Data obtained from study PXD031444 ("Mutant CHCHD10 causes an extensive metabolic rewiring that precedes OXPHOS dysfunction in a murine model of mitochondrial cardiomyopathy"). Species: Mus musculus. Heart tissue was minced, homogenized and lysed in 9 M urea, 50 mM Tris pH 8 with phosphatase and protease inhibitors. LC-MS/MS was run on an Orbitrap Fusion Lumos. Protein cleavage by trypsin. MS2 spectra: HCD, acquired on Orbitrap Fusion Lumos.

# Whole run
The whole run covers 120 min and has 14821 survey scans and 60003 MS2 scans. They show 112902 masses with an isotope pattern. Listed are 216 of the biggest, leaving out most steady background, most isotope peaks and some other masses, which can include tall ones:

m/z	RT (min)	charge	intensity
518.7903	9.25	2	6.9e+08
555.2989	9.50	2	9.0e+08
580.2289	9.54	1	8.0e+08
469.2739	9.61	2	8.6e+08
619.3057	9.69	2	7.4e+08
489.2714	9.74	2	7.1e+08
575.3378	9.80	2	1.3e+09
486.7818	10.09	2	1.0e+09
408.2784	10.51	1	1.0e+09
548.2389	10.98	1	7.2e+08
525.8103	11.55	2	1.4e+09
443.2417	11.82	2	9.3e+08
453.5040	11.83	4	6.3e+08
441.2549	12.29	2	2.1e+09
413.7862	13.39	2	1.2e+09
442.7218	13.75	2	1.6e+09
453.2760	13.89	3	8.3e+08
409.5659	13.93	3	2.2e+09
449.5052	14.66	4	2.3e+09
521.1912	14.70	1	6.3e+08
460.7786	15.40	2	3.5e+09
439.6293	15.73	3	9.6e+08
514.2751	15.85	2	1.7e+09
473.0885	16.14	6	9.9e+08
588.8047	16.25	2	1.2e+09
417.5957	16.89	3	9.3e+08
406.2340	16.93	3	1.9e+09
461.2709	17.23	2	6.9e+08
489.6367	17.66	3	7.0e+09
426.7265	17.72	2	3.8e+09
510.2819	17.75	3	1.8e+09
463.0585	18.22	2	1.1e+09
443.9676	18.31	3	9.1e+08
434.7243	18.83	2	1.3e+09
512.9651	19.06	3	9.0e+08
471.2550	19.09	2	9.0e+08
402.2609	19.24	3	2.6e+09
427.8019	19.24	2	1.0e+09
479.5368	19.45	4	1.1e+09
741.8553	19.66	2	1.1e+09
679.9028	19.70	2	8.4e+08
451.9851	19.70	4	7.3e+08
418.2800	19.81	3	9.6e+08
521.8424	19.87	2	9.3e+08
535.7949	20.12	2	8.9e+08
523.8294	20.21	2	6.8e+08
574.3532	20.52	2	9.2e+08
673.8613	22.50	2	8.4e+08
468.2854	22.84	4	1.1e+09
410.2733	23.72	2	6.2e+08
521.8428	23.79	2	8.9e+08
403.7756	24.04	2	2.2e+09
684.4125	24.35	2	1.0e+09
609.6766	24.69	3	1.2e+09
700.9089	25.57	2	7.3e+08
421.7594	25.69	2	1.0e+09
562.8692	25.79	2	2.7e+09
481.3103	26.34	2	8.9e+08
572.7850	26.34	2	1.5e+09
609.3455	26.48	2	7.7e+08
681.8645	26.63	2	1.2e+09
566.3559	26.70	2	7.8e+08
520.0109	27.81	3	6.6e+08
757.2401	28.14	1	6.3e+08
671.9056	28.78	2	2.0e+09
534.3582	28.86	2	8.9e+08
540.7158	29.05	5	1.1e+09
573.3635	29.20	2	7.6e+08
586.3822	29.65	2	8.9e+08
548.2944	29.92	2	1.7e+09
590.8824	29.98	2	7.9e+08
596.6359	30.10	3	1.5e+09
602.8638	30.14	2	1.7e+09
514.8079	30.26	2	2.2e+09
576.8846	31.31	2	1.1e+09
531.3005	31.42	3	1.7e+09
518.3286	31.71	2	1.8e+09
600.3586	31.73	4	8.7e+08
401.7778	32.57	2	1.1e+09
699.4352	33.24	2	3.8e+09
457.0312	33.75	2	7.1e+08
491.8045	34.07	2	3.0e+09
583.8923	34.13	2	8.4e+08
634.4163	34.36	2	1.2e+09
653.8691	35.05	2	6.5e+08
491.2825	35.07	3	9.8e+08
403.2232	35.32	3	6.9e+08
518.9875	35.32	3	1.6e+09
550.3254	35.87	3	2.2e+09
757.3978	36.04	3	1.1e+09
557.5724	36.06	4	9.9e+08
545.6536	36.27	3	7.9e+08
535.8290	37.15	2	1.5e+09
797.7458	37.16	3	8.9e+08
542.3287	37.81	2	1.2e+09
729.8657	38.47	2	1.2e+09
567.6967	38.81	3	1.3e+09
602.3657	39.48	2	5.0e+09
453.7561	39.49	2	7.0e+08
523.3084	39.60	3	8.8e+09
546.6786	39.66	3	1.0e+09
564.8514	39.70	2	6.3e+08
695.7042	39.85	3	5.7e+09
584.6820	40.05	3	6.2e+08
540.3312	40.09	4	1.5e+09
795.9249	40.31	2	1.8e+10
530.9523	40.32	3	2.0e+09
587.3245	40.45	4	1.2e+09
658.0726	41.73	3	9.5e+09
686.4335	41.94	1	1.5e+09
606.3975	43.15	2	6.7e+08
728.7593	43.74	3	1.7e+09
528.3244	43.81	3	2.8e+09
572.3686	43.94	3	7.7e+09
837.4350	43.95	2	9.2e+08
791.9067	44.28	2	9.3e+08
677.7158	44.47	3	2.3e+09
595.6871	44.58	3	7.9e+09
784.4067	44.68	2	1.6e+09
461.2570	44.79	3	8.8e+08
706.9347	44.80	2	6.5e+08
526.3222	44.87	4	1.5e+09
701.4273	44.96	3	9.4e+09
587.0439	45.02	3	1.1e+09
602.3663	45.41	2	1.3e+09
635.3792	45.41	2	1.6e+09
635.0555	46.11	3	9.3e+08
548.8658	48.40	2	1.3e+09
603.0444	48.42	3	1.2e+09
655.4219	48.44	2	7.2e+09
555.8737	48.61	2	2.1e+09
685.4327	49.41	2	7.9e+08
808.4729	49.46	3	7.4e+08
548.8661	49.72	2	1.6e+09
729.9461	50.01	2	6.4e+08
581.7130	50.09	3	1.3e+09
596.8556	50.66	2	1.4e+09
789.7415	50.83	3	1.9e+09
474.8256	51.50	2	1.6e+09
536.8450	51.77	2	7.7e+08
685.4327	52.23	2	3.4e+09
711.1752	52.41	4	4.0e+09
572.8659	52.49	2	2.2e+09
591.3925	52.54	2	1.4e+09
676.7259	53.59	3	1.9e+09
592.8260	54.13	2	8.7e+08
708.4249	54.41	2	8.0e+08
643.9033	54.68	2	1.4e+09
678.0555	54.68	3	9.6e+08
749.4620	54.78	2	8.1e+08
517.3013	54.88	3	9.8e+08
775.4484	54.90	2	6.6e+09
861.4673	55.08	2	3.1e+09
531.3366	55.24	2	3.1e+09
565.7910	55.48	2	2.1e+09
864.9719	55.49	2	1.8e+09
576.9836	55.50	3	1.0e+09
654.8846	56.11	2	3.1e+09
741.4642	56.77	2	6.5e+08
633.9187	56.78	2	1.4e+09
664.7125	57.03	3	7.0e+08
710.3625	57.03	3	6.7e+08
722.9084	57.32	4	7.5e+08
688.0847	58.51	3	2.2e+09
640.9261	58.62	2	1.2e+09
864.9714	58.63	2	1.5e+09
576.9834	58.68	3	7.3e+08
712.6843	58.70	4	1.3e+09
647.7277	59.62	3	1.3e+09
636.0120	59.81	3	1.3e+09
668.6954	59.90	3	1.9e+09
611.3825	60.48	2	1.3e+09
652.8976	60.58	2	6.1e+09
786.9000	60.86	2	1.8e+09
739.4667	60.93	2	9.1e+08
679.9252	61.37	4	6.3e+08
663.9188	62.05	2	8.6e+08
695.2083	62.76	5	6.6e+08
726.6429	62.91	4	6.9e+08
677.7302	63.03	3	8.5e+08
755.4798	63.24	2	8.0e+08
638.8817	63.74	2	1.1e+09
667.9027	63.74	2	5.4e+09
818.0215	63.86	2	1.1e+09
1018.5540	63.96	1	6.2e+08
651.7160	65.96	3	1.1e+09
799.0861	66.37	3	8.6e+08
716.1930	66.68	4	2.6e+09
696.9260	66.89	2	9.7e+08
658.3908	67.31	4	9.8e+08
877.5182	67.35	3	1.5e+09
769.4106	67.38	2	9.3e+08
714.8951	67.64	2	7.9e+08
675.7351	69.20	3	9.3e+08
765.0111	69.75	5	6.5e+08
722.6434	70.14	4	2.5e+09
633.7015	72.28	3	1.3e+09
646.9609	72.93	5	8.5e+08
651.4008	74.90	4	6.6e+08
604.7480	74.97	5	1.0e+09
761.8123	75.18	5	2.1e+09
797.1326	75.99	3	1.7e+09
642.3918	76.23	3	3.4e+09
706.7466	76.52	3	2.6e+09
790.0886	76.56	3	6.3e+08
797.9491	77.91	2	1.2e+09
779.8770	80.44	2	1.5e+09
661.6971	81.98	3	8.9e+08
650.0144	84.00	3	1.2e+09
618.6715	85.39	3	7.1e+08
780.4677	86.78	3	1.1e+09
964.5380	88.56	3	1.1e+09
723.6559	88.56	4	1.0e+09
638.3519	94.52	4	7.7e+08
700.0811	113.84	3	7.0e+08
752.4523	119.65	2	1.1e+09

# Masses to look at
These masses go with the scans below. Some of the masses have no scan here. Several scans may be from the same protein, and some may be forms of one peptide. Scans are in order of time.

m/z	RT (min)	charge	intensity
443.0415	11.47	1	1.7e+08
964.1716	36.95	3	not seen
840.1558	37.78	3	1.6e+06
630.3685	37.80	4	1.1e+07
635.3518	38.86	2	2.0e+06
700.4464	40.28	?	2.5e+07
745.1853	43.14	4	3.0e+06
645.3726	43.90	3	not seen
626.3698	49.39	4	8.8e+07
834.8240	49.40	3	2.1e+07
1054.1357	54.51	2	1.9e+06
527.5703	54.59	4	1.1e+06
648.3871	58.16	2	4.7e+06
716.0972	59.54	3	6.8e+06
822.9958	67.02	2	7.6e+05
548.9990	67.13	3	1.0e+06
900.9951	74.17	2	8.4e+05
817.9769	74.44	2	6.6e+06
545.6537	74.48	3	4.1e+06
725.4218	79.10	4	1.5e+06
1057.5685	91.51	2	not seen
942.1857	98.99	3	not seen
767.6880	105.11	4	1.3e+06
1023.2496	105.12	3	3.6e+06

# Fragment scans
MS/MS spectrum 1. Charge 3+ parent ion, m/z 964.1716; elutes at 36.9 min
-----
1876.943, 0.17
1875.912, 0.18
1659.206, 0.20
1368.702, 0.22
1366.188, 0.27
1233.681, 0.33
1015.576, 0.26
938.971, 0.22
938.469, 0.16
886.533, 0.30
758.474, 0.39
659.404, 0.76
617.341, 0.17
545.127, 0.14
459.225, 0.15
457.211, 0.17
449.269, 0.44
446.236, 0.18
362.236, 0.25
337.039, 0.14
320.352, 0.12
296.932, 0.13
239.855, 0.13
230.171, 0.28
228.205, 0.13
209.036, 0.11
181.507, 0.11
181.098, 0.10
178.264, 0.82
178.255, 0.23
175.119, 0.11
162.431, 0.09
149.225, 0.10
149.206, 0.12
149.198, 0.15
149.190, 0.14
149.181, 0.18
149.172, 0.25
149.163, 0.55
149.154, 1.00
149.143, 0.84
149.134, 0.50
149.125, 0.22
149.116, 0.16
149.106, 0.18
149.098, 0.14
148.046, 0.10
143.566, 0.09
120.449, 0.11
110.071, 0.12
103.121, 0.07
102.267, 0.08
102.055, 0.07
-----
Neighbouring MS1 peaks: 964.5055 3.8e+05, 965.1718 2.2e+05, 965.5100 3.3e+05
Assignments: 102.055 [Imm-E], 175.119 [y1+], 362.236 [b1+], 446.236 [y4+], 449.269 [b2+], 617.341 [y8++], 659.404 [b4+], 758.474 [b5+], 886.533 [b6+], 938.469 [y14++], 938.971 [y14++ isotope], 1015.576 [b7+], 1233.681 [y8+], 1875.912 [y14+]
Proposed sequence: (+304.21)-GSPIVQEPEEASEPK(+304.21)EESSPR (very likely, 90%)

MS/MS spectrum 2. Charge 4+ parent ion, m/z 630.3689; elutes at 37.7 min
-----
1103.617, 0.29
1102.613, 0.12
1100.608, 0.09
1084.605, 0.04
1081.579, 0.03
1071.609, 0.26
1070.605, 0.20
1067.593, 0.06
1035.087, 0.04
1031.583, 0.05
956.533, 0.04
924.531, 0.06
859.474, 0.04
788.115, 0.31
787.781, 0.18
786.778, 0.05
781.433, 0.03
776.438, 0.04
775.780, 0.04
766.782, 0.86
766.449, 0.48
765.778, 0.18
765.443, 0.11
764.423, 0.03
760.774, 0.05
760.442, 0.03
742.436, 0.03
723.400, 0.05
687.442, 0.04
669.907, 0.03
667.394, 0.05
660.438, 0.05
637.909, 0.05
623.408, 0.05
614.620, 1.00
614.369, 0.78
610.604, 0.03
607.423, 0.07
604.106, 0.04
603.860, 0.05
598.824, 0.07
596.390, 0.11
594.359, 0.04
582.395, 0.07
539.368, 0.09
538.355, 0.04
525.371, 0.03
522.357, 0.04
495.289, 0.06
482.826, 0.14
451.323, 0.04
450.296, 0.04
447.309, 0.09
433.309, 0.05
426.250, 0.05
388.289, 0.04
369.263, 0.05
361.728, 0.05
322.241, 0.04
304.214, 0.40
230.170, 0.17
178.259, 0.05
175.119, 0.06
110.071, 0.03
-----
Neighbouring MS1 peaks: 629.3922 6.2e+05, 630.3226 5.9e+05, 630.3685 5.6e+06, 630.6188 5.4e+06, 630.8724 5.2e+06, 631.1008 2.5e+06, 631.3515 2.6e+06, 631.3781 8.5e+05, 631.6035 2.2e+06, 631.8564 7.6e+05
Assignments: 175.119 [y1+], 304.214 [y2++], 361.728 [y3++], 369.263 [b1++], 426.250 [y4++], 447.309 [b3++], 482.826 [b4++], 539.368 [b5++], 596.390 [b6++], 607.423 [y2+], 614.369 [p-CH4SO++++], 614.620 [p-CH4SO++++ isotope], 669.907 [b7++], 1081.579 [y6+]
Proposed sequence: (+304.21)-K(+304.21)GVAINM(+15.99)VTEEDK(+304.21)R (near certain, 99%)

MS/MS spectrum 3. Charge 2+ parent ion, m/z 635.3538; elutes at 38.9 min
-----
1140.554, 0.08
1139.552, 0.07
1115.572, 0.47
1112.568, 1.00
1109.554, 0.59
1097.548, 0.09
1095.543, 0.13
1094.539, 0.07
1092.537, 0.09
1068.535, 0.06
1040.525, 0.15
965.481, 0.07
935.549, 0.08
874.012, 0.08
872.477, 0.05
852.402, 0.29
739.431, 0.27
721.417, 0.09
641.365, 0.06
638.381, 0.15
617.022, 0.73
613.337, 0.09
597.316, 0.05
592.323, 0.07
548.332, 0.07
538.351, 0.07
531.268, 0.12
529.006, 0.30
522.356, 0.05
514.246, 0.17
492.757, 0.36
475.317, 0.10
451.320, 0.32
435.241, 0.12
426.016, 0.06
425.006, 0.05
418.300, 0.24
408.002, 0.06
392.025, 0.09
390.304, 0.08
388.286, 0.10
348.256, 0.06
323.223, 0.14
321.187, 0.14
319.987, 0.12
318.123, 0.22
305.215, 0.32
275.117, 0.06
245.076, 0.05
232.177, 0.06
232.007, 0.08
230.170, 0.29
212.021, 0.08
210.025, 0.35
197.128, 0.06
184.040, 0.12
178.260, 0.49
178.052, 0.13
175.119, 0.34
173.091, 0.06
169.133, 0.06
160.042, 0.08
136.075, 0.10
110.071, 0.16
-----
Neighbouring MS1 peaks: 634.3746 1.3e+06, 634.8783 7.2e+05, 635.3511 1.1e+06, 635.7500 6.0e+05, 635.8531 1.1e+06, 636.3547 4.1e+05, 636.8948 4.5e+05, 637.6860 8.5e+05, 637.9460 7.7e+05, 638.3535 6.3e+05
Assignments: 136.075 [Imm-Y], 175.119 [y1+], 305.215 [tag ion], 318.123 [y2-NH3+], 390.304 [a1+], 418.300 [b1+], 475.317 [b2+], 514.246 [y4-NH3+], 531.268 [y4+], 638.381 [b3+], 721.417 [b4-H2O+], 739.431 [b4+], 852.402 [y7+], 935.549 [b6+]
Proposed sequence: (+304.21)-LGYTPVC(+57.02)R (near certain, 99%)

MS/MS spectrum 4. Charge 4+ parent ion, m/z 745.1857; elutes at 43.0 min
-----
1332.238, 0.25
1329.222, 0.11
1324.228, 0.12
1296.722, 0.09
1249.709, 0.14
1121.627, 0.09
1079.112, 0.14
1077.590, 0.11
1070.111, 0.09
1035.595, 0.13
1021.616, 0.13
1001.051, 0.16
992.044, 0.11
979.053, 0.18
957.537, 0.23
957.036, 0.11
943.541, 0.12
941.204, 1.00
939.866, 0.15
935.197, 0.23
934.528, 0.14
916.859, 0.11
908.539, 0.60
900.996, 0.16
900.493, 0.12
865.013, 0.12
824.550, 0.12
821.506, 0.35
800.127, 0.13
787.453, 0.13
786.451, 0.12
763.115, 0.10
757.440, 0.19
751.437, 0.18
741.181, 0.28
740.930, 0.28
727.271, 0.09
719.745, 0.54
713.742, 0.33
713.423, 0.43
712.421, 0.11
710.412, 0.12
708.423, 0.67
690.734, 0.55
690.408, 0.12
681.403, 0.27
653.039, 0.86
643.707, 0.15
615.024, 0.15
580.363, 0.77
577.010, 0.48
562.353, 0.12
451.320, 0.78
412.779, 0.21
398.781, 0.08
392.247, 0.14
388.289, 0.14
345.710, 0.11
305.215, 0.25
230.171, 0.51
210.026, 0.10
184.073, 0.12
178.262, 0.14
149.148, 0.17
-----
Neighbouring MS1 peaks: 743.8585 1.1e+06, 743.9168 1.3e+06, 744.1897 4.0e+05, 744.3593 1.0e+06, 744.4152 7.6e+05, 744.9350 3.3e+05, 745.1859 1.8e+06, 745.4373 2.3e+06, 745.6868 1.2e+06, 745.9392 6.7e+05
Assignments: 305.215 [tag ion], 345.710 [y3-H2O++], 392.247 [b1+], 412.779 [b2++], 451.320 [y1+], 562.353 [y2-H2O+], 577.010 [b7+++], 580.363 [y2+], 615.024 [b8+++], 653.039 [b9+++], 690.408 [y3-H2O+], 690.734 [b10+++], 708.423 [y3+], 719.745 [b11+++], 740.930 [p-NH3++++], 741.181 [p-NH3++++ isotope], 757.440 [b12+++], 800.127 [b13+++], 821.506 [y4+], 824.550 [b2+], 865.013 [b7++], 908.539 [y5+], 979.053 [b9++], 1021.616 [y6+], 1035.595 [b10++], 1070.111 [b11-H2O++], 1077.590 [y13++], 1079.112 [b11++], 1249.709 [y8+]
Proposed sequence: (+304.21)-SK(+304.21)PMK(+304.21)EDNNLSLQEK(+304.21) (near certain, 99%)

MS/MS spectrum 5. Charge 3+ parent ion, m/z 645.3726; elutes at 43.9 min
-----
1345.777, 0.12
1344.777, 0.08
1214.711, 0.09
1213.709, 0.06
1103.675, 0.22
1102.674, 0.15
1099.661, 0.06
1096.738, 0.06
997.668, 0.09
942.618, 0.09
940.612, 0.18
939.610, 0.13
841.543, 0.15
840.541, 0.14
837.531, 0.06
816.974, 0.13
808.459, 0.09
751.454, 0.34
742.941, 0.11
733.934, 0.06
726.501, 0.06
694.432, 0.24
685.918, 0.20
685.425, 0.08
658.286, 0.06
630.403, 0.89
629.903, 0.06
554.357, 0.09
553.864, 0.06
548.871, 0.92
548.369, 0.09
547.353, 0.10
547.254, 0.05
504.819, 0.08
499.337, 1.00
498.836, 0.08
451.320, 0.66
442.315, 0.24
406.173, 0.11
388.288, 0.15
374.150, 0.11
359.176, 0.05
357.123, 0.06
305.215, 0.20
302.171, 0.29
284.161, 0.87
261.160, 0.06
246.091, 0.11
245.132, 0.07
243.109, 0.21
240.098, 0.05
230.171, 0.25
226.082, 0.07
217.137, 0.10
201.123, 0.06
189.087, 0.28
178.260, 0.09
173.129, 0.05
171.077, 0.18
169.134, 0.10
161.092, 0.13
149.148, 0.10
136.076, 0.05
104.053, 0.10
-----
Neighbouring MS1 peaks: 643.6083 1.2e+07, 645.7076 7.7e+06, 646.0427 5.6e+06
Assignments: 104.053 [Imm-M], 136.076 [Imm-Y], 161.092 [a2+], 171.077 [b2-H2O+], 173.129 [int. SL-CO], 189.087 [b2+], 201.123 [int. SL], 217.137 [int. LM-CO], 243.109 [int. NQ], 245.132 [int. LM], 246.091 [int. MN], 284.161 [b3-H2O+], 302.171 [b3+], 305.215 [tag ion], 359.176 [int. LMN], 374.150 [int. MNQ], 406.173 [int. NQY], 442.315 [y2++], 451.320 [y1+], 499.337 [y3++], 547.254 [b5+], 547.353 [int. NK(+304.21)], 548.871 [y4++], 630.403 [y5++], 658.286 [b6-NH3+], 685.918 [y6-NH3++], 694.432 [y6++], 742.941 [y7-NH3++], 751.454 [y7++], 808.459 [y8-NH3++], 816.974 [y8++], 997.668 [y3+], 1096.738 [y4+]
Proposed sequence: TSLMNQYVNK(+304.21)K(+304.21) (near certain, 99%)

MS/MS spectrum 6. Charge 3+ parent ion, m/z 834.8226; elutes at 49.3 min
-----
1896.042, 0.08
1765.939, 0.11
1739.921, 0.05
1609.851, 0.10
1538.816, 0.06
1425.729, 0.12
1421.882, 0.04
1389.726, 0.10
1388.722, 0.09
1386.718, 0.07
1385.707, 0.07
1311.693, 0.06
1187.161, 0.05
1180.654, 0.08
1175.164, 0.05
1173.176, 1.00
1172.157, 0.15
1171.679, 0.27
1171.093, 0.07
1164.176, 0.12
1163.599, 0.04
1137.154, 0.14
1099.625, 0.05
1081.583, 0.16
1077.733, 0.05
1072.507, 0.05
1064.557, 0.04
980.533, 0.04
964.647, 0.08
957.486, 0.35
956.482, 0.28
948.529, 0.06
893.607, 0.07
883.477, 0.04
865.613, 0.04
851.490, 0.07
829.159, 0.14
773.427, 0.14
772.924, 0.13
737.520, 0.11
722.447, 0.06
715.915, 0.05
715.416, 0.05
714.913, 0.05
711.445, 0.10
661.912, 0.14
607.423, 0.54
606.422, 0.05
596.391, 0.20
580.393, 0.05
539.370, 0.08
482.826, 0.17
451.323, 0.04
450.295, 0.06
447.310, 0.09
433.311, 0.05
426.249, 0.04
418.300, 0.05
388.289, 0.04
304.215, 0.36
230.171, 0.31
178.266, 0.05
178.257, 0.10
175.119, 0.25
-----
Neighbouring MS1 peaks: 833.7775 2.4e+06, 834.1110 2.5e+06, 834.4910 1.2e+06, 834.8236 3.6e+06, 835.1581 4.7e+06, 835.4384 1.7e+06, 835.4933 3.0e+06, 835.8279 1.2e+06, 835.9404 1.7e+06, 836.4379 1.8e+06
Against scan 2, this peptide measures about 16.00 Da lighter. Recurring here: scan 2's b4++, b5++, b6++, y1+, y2+, y2++, y4++ and y6+. Moved by the same mass, divided by the ion's charge: scan 2's b7++ to 661.912.
Assignments: 175.119 [y1+], 304.215 [y2++], 426.249 [y4++], 447.310 [b3++], 482.826 [b4++], 539.370 [b5++], 596.391 [b6++], 607.423 [y2+], 661.912 [b7++], 711.445 [b8++], 722.447 [y3+], 737.520 [b1+], 829.159 [p-NH3+++], 851.490 [y4+], 865.613 [a3+], 883.477 [y13++], 893.607 [b3+], 948.529 [b12++], 964.647 [b4+], 980.533 [y5+], 1064.557 [y6-NH3+], 1077.733 [b5+], 1081.583 [y6+], 1180.654 [y7+], 1311.693 [y8+], 1421.882 [b8+], 1425.729 [y9+], 1538.816 [y10+], 1609.851 [y11+], 1765.939 [y13+], 1896.042 [b12+]
Proposed sequence: (+304.21)-K(+304.21)GVAINMVTEEDK(+304.21)R (near certain, 99%)

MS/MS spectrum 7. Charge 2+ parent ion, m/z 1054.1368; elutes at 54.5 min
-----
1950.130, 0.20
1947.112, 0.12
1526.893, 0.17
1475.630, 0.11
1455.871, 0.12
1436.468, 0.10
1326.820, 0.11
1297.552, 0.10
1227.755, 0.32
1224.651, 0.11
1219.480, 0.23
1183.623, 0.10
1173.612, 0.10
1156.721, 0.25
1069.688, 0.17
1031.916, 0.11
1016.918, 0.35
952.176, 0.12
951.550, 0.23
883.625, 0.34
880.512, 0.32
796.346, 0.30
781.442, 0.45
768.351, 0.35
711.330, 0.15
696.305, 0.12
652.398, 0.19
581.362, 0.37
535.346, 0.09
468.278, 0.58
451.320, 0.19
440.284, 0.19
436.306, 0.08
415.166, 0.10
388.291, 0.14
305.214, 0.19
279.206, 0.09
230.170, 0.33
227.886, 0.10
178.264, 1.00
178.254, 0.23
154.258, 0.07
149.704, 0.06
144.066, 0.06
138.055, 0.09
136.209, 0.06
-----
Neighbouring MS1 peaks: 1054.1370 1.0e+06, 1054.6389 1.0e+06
Assignments: 305.214 [tag ion], 440.284 [a1+], 451.320 [y1+], 468.278 [b1+], 581.362 [b2+], 652.398 [b3+], 781.442 [b4+], 880.512 [b5+], 883.625 [y2+], 951.550 [b6+], 1069.688 [y4+], 1156.721 [y5+], 1224.651 [b9+], 1227.755 [y6+], 1326.820 [y7+], 1455.871 [y8+], 1526.893 [y9+]
Proposed sequence: (+304.21)-YLAEVASGEK(+304.21)K(+304.21) (near certain, 99%)

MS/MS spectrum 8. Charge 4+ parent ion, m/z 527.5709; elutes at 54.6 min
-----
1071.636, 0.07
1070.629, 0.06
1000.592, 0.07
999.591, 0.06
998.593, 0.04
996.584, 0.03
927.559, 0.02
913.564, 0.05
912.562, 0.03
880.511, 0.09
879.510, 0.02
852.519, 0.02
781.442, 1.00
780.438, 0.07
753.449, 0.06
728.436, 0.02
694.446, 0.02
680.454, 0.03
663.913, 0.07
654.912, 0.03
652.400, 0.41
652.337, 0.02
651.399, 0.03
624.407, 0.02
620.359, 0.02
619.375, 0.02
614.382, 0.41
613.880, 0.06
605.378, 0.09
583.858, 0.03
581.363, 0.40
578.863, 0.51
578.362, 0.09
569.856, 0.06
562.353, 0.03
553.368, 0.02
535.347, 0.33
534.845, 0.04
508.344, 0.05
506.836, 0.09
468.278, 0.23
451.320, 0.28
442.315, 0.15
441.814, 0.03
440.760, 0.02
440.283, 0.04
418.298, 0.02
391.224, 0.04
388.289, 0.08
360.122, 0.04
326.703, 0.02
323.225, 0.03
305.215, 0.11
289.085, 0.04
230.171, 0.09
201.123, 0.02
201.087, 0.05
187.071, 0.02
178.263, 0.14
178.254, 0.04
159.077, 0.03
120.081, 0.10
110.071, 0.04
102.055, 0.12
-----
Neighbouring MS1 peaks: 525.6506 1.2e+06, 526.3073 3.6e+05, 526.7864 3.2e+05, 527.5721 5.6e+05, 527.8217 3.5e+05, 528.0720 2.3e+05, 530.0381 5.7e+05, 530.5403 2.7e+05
Same neutral mass as scan 7, at another charge and at about the same time. Recurring here: that scan's b1+, b2+, b3+, b4+, b5+ and y1+.
Assignments: 102.055 [Imm-E], 159.077 [int. AS], 187.071 [int. GE], 201.087 [int. AE], 305.215 [tag ion], 440.283 [a1+], 442.315 [y2++], 451.320 [y1+], 468.278 [b1+], 506.836 [y3++], 535.347 [y4++], 553.368 [a2+], 562.353 [int. EK(+304.21)], 569.856 [y5-H2O++], 578.863 [y5++], 581.363 [b2+], 605.378 [y6-H2O++], 614.382 [y6++], 619.375 [int. GEK(+304.21)], 624.407 [a3+], 652.400 [b3+], 654.912 [y7-H2O++], 663.913 [y7++], 728.436 [y8++], 753.449 [a4+], 781.442 [b4+], 852.519 [a5+], 880.511 [b5+]
Proposed sequence: (+304.21)-YLAEVASGEK(+304.21)K(+304.21) (near certain, 99%)

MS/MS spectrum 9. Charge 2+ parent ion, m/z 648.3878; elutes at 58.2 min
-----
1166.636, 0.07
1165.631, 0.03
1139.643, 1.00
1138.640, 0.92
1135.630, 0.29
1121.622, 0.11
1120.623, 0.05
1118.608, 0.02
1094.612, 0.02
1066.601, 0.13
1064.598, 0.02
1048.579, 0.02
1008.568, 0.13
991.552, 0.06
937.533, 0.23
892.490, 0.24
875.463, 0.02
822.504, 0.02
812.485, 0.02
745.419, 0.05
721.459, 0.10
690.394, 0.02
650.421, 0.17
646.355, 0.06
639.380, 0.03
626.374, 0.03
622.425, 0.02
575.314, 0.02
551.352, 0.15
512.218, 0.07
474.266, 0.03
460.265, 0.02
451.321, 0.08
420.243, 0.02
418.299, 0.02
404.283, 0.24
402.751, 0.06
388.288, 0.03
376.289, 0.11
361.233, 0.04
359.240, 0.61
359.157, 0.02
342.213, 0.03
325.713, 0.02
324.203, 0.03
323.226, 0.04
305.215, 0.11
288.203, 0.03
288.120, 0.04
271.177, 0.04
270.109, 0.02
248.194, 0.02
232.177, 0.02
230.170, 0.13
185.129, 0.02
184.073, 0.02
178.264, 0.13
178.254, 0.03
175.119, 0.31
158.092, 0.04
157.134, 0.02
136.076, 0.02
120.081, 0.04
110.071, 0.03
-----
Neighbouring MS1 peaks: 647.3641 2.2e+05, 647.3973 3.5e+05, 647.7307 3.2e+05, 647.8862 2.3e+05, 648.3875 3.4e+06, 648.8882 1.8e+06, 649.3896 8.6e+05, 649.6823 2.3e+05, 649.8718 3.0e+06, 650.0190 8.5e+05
Assignments: 120.081 [Imm-F], 157.134 [int. AI-CO], 158.092 [y1-NH3+], 175.119 [y1+], 185.129 [int. AI], 270.109 [int. ATD-H2O], 271.177 [y2-NH3+], 288.120 [int. ATD], 288.203 [y2+], 305.215 [tag ion], 342.213 [y3-NH3+], 359.157 [int. ATDA], 359.240 [y3+], 376.289 [a1+], 404.283 [b1+], 474.266 [y4+], 551.352 [b2+], 575.314 [y5+], 622.425 [a3+], 639.380 [p-H2O++], 646.355 [y6+], 650.421 [b3+], 721.459 [b4+], 745.419 [y7+], 822.504 [b5+], 875.463 [y8-NH3+], 892.490 [y8+], 937.533 [b6+], 1008.568 [b7+]
Proposed sequence: (+304.21)-VFVATDAIR (near certain, 99%)

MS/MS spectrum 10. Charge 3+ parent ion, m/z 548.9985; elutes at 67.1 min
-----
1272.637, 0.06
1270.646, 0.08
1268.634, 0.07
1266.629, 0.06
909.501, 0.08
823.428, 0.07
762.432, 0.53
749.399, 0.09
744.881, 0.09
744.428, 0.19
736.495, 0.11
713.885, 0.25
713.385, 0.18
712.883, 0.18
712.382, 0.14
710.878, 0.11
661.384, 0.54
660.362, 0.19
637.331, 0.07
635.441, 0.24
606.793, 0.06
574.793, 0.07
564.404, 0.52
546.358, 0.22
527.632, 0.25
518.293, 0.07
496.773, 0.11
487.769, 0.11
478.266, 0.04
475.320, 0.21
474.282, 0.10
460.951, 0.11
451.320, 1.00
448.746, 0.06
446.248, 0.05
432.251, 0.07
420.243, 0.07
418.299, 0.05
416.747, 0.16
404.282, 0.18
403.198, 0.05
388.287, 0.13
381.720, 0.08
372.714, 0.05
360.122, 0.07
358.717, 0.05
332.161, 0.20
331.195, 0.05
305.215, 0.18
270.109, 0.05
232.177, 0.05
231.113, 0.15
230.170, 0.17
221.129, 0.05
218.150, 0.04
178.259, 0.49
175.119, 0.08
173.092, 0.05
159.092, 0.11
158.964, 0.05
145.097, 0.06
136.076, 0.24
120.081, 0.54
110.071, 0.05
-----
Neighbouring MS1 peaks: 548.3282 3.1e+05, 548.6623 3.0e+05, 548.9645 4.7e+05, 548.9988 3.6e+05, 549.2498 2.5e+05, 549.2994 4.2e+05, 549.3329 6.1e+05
Assignments: 120.081 [Imm-F], 145.097 [int. TA-CO], 173.092 [int. TA], 305.215 [tag ion], 404.282 [b1+], 451.320 [y1+], 475.320 [b2+], 546.358 [b3+], 564.404 [y2+], 635.441 [y3+], 661.384 [b4+], 736.495 [y4+], 744.428 [b5-H2O+], 762.432 [b5+], 909.501 [b6+]
Proposed sequence: (+304.21)-VAADTFTALK(+304.21) (near certain, 99%)

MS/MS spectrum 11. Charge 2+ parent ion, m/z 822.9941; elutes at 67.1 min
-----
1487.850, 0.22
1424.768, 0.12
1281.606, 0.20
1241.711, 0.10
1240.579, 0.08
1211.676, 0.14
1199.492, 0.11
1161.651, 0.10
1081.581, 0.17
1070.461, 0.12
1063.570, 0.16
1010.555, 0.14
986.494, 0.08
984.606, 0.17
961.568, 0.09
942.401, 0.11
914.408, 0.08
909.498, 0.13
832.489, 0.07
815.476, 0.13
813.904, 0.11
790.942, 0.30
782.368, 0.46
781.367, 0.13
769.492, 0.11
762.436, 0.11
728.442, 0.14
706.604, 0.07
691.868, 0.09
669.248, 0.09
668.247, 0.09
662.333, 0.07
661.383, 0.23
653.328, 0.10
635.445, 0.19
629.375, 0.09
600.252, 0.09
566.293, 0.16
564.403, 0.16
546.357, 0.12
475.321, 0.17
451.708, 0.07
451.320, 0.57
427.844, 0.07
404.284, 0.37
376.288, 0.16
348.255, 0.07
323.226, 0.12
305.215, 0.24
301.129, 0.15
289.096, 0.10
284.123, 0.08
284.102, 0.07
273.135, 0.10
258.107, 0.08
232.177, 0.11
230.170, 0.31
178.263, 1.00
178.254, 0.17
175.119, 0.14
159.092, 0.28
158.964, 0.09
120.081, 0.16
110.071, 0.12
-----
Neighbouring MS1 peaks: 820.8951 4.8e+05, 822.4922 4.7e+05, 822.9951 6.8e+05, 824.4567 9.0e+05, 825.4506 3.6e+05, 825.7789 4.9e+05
The same neutral mass as scan 10, in a different charge state and at about the same time. Recurring here: that scan's b2+, b3+, b4+, b5+, b6+, y1+, y2+ and y3+.
Assignments: 120.081 [Imm-F], 258.107 [int. AAD], 305.215 [tag ion], 376.288 [a1+], 404.284 [b1+], 451.320 [y1+], 475.321 [b2+], 546.357 [b3+], 564.403 [y2+], 635.445 [y3+], 661.383 [b4+], 762.436 [b5+], 909.498 [b6+], 984.606 [y6+], 1010.555 [b7+], 1063.570 [b8-H2O+], 1081.581 [b8+], 1241.711 [y9+]
Proposed sequence: (+304.21)-VAADTFTALK(+304.21) (near certain, 99%)

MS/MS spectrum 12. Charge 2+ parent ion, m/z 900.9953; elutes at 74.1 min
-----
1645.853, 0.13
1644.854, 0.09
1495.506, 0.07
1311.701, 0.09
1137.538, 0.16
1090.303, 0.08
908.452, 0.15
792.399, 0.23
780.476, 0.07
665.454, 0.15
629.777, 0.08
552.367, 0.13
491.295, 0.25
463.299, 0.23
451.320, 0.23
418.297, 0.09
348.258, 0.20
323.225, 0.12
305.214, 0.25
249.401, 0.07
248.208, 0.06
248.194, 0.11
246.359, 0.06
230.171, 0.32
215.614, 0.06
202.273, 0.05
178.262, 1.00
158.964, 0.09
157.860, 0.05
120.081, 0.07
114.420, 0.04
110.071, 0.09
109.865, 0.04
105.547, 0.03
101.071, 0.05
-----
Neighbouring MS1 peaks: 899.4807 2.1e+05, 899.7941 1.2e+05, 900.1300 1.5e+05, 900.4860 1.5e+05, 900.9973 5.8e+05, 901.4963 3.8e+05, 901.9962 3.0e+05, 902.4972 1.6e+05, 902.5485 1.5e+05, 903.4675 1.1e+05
Assignments: 101.071 [Imm-Q], 305.214 [tag ion], 451.320 [y1+], 463.299 [a1+], 491.295 [b1+], 552.367 [y2+], 665.454 [y3+], 780.476 [y4+], 792.399 [b3+]
Proposed sequence: (+304.21)-WWDQTDLTK(+304.21) (near certain, 99%)

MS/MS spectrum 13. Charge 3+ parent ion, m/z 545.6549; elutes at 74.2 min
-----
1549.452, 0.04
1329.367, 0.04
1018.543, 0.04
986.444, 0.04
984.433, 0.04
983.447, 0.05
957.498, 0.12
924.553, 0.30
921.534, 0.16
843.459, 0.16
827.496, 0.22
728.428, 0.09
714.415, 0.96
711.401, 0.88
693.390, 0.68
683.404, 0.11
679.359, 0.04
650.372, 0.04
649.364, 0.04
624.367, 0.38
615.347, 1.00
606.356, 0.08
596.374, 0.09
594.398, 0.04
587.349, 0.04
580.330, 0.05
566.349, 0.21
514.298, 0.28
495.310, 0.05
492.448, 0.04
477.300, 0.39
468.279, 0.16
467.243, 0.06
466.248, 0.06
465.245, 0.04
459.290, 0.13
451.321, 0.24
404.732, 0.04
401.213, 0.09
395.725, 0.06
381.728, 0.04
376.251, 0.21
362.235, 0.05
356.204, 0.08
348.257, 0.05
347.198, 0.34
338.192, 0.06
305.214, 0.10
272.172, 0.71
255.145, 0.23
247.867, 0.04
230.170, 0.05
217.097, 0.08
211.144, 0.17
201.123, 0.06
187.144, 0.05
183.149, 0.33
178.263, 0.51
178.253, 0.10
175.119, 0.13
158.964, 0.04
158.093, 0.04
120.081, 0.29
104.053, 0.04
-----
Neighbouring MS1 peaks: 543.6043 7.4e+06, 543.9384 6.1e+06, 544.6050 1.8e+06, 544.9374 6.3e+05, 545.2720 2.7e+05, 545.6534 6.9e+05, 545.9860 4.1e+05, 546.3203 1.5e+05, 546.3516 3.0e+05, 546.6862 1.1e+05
Assignments: 120.081 [Imm-F], 158.093 [y1-NH3+], 175.119 [y1+], 183.149 [int. PI-CO], 201.123 [int. VT], 211.144 [int. PI], 255.145 [y2-NH3+], 272.172 [y2+], 305.214 [tag ion], 348.257 [a1+], 376.251 [b1+], 401.213 [y3+], 459.290 [b2-H2O+], 477.300 [b2+], 514.298 [y4+], 596.374 [a3+], 606.356 [b3-H2O+], 615.347 [y5+], 624.367 [b3+], 683.404 [a4+], 693.390 [b4-H2O+], 711.401 [b4+], 714.415 [y6+], 827.496 [y7+], 921.534 [b6+], 924.553 [y8+]
Proposed sequence: (+304.21)-ATFSPIVTLEPR (near certain, 99%)

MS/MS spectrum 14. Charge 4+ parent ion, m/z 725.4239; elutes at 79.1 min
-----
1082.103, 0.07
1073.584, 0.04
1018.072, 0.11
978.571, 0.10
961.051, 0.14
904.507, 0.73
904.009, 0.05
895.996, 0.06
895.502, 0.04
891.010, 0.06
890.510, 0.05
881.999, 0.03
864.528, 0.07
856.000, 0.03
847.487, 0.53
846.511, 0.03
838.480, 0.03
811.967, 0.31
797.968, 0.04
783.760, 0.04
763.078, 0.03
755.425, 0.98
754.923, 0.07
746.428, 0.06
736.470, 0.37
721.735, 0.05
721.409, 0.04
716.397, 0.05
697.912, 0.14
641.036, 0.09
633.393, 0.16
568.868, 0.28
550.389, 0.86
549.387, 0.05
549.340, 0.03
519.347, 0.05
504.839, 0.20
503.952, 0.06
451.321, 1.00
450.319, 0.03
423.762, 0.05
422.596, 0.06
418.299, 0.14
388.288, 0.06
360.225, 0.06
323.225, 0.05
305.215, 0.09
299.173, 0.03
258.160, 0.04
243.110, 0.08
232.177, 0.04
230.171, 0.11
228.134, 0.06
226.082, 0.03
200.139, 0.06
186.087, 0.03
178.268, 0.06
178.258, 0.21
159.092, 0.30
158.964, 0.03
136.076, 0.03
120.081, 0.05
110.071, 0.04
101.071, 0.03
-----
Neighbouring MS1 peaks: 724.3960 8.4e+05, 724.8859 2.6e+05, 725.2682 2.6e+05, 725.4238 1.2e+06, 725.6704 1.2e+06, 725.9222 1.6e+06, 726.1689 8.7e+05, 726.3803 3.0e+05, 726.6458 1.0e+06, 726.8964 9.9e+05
Assignments: 101.071 [Imm-Q], 159.092 [Imm-W], 186.087 [int. AN], 200.139 [int. NI-CO], 228.134 [int. NI], 243.110 [int. NQ], 299.173 [int. LAN], 305.215 [tag ion], 360.225 [y3-NH3++], 418.299 [b1+], 451.321 [y1+], 504.839 [b4++], 519.347 [b2+], 550.389 [y2+], 568.868 [b5++], 633.393 [b6++], 697.912 [b7++], 736.470 [y3+], 755.425 [b8++], 811.967 [b9++], 838.480 [b10-H2O++], 847.487 [b10++], 864.528 [y4+], 895.502 [b11-H2O++], 895.996 [b11-NH3++], 904.507 [b11++], 961.051 [b12++], 978.571 [y5+], 1018.072 [b13++], 1073.584 [b14-NH3++], 1082.103 [b14++]
Proposed sequence: (+304.21)-LTGK(+304.21)QEEDLANINQWVK(+304.21) (very likely, 90%)

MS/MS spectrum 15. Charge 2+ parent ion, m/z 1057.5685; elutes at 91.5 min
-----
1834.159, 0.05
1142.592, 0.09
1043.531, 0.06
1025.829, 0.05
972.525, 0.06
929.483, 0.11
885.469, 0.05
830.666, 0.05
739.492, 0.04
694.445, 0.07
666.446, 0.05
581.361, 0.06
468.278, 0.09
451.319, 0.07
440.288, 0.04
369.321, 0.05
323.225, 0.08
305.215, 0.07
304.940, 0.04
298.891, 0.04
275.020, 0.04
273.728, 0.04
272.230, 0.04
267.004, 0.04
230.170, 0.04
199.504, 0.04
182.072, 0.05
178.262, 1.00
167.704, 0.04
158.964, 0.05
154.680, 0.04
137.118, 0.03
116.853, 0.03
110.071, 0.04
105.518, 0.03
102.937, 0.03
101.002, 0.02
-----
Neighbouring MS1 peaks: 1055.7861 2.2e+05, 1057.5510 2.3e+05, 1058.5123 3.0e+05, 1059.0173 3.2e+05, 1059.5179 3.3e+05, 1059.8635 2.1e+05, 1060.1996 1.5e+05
Assignments: 305.215 [tag ion], 468.278 [b1+], 581.361 [b2+], 666.446 [a3+], 694.445 [b3+], 929.483 [y8+], 1043.531 [y9+], 1142.592 [y10+]
Proposed sequence: (+304.21)-YLLYDVNPPEGFNLR (very likely, 90%)

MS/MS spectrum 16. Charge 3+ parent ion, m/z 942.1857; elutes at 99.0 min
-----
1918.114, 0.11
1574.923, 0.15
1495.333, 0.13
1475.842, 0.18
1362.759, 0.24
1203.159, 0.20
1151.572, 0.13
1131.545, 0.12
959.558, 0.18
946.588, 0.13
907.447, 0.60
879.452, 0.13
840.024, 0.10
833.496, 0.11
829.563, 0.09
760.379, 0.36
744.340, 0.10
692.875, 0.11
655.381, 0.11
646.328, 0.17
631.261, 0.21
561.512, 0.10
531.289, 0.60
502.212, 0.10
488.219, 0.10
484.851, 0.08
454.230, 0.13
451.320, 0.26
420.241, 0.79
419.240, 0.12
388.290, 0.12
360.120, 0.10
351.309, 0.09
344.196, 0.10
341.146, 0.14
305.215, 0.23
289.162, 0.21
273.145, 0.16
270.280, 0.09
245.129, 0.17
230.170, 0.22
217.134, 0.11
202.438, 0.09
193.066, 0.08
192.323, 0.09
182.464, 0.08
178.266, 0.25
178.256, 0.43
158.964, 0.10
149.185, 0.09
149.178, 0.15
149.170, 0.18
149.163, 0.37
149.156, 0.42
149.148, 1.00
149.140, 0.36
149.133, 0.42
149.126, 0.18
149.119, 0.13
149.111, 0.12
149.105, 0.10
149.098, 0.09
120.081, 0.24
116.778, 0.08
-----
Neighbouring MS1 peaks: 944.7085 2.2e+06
Assignments: 120.081 [Imm-F], 289.162 [y2+], 305.215 [tag ion], 341.146 [int. PEN], 344.196 [int. PFV], 420.241 [b1+], 531.289 [y4+], 760.379 [b4+], 879.452 [a5+], 907.447 [b5+], 959.558 [y14++], 1151.572 [b7+], 1203.159 [y18++], 1362.759 [y9+], 1475.842 [y10+], 1574.923 [y11+], 1918.114 [y14+]
Proposed sequence: (+304.21)-DPENFPFVVLGNK(+304.21)IDLENR (near certain, 99%)

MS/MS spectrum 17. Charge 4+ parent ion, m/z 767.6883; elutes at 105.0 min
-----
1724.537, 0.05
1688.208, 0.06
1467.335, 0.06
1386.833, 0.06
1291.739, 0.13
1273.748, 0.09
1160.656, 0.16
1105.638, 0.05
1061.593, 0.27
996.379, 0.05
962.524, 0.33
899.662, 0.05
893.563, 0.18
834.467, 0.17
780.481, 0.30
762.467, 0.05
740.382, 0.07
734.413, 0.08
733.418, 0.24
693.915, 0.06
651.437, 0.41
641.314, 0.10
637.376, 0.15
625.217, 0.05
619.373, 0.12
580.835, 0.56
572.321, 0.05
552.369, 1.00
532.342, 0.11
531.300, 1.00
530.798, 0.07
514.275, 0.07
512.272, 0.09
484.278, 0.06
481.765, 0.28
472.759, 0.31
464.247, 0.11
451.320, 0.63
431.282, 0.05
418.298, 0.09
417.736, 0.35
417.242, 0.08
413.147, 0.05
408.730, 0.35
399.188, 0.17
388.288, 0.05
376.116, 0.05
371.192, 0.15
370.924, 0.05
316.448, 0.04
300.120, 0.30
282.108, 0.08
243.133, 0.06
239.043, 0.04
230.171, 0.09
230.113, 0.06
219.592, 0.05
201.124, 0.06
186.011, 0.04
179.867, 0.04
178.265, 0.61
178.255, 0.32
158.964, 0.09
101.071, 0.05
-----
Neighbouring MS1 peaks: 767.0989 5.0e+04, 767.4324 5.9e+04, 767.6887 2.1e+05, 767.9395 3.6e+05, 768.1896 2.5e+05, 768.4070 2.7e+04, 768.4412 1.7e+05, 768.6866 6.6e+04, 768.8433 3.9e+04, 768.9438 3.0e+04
Assignments: 101.071 [Imm-Q], 201.124 [int. LS], 230.113 [int. TQ], 243.133 [int. LE], 282.108 [int. PSD-H2O], 300.120 [int. PSD], 399.188 [int. PSDV], 418.298 [b1+], 451.320 [y1+], 512.272 [int. PSDVL], 532.342 [b2+], 552.369 [y2+], 619.373 [b3+], 637.376 [y9-H2O++], 641.314 [int. PSDVLE], 651.437 [y3+], 733.418 [b4+], 762.467 [y4-H2O+], 780.481 [y4+], 834.467 [b5+], 893.563 [y5+], 962.524 [b6+], 1061.593 [b7+], 1160.656 [b8+], 1273.748 [b9+], 1291.739 [y9+], 1386.833 [b10+]
Proposed sequence: (+304.21)-LNSNTQVVLLSATMPSDVLEVTK(+304.21) (near certain, 99%)

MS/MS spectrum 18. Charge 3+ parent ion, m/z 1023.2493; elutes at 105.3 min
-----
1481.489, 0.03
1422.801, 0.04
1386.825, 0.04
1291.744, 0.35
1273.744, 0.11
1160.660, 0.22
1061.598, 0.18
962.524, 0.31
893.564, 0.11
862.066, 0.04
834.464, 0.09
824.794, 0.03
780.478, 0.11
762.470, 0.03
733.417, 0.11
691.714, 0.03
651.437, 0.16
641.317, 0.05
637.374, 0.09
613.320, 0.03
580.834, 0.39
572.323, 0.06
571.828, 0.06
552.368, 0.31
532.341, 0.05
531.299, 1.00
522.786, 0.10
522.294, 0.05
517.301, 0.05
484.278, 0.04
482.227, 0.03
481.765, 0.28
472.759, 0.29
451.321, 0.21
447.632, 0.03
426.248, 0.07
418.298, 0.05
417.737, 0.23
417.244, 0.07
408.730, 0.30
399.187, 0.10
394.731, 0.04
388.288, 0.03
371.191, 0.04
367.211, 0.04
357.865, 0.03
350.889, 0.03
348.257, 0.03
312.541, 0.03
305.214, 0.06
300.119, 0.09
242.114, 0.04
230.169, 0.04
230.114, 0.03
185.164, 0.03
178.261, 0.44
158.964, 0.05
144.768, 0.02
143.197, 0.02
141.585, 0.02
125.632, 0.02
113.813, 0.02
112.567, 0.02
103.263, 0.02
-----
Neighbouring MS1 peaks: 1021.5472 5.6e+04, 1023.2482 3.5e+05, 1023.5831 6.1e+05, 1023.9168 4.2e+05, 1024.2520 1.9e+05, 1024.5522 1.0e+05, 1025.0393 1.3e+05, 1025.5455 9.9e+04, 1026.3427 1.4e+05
Same neutral mass as scan 17, in a different charge state and at about the same time. The peaks in common include that scan's b9+, b10+, y1+, y2+, y3+, y4+, y5+ and y9+.
Assignments: 300.119 [int. PSD], 305.214 [tag ion], 399.187 [int. PSDV], 418.298 [b1+], 451.321 [y1+], 532.341 [b2+], 552.368 [y2+], 637.374 [y9-H2O++], 641.317 [int. PSDVLE], 651.437 [y3+], 733.417 [b4+], 762.470 [y4-H2O+], 780.478 [y4+], 834.464 [b5+], 893.564 [y5+], 962.524 [b6+], 1061.598 [b7+], 1160.660 [b8+], 1273.744 [b9+], 1291.744 [y9+], 1386.825 [b10+]
Proposed sequence: (+304.21)-LNSNTQVVLLSATMPSDVLEVTK(+304.21) (near certain, 99%)

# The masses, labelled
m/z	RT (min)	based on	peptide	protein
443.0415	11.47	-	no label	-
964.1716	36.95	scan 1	(+304.21)-GSPIVQEPEEASEPK(+304.21)EESSPR	Ank2
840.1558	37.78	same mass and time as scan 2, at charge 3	(+304.21)-K(+304.21)GVAINM(+15.99)VTEEDK(+304.21)R	Eif4a1
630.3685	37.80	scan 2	(+304.21)-K(+304.21)GVAINM(+15.99)VTEEDK(+304.21)R	Eif4a1
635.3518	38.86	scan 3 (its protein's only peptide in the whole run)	(+304.21)-LGYTPVC(+57.02)R	Pafah1b3 (rests on one peptide)
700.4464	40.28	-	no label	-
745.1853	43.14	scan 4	(+304.21)-SK(+304.21)PMK(+304.21)EDNNLSLQEK(+304.21)	Iqgap1
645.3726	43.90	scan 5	TSLMNQYVNK(+304.21)K(+304.21)	Rab7a
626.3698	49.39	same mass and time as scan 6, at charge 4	(+304.21)-K(+304.21)GVAINMVTEEDK(+304.21)R	Eif4a1
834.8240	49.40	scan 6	(+304.21)-K(+304.21)GVAINMVTEEDK(+304.21)R	Eif4a1
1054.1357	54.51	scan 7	(+304.21)-YLAEVASGEK(+304.21)K(+304.21)	Ywhah
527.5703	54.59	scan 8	(+304.21)-YLAEVASGEK(+304.21)K(+304.21)	Ywhah
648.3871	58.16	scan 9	(+304.21)-VFVATDAIR	Pofut2
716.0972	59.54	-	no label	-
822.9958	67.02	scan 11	(+304.21)-VAADTFTALK(+304.21)	Iqgap1
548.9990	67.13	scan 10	(+304.21)-VAADTFTALK(+304.21)	Iqgap1
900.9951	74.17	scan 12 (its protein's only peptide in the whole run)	(+304.21)-WWDQTDLTK(+304.21)	Lrrc40 (rests on one peptide)
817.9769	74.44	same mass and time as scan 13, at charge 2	(+304.21)-ATFSPIVTLEPR	Ank2
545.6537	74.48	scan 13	(+304.21)-ATFSPIVTLEPR	Ank2
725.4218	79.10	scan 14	(+304.21)-LTGK(+304.21)QEEDLANINQWVK(+304.21)	Serpinf2
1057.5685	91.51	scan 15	(+304.21)-YLLYDVNPPEGFNLR	Pofut2
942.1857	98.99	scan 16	(+304.21)-DPENFPFVVLGNK(+304.21)IDLENR	Rab7a
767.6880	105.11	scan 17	(+304.21)-LNSNTQVVLLSATMPSDVLEVTK(+304.21)	Eif4a1
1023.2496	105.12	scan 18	(+304.21)-LNSNTQVVLLSATMPSDVLEVTK(+304.21)	Eif4a1

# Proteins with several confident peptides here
- Scans 1 and 13: 2 peptides of Ankyrin-2 (Ank2, Q8C8R3). These scans cover residues 1181-1192 and 3763-3783 of its 3898 residues.
- Scans 2, 6, 17 and 18: 2 peptides of Eukaryotic initiation factor 4A-I (Eif4a1, P60843). These scans cover residues 203-225 and 369-382 of its 406 residues.
- Scans 4, 10 and 11: 2 peptides of Ras GTPase-activating-like protein IQGAP1 (Iqgap1, Q9JKF1). These scans cover residues 232-241 and 1441-1455 of its 1657 residues.
- Scans 5 and 16: 2 peptides of Ras-related protein Rab-7a (Rab7a, P51150). These scans cover residues 22-32 and 114-132 of its 207 residues.
- Scans 9 and 15: 2 peptides of GDP-fucose protein O-fucosyltransferase 2 (Pofut2, Q8VHI3). These scans cover residues 45-59 and 328-336 of its 429 residues.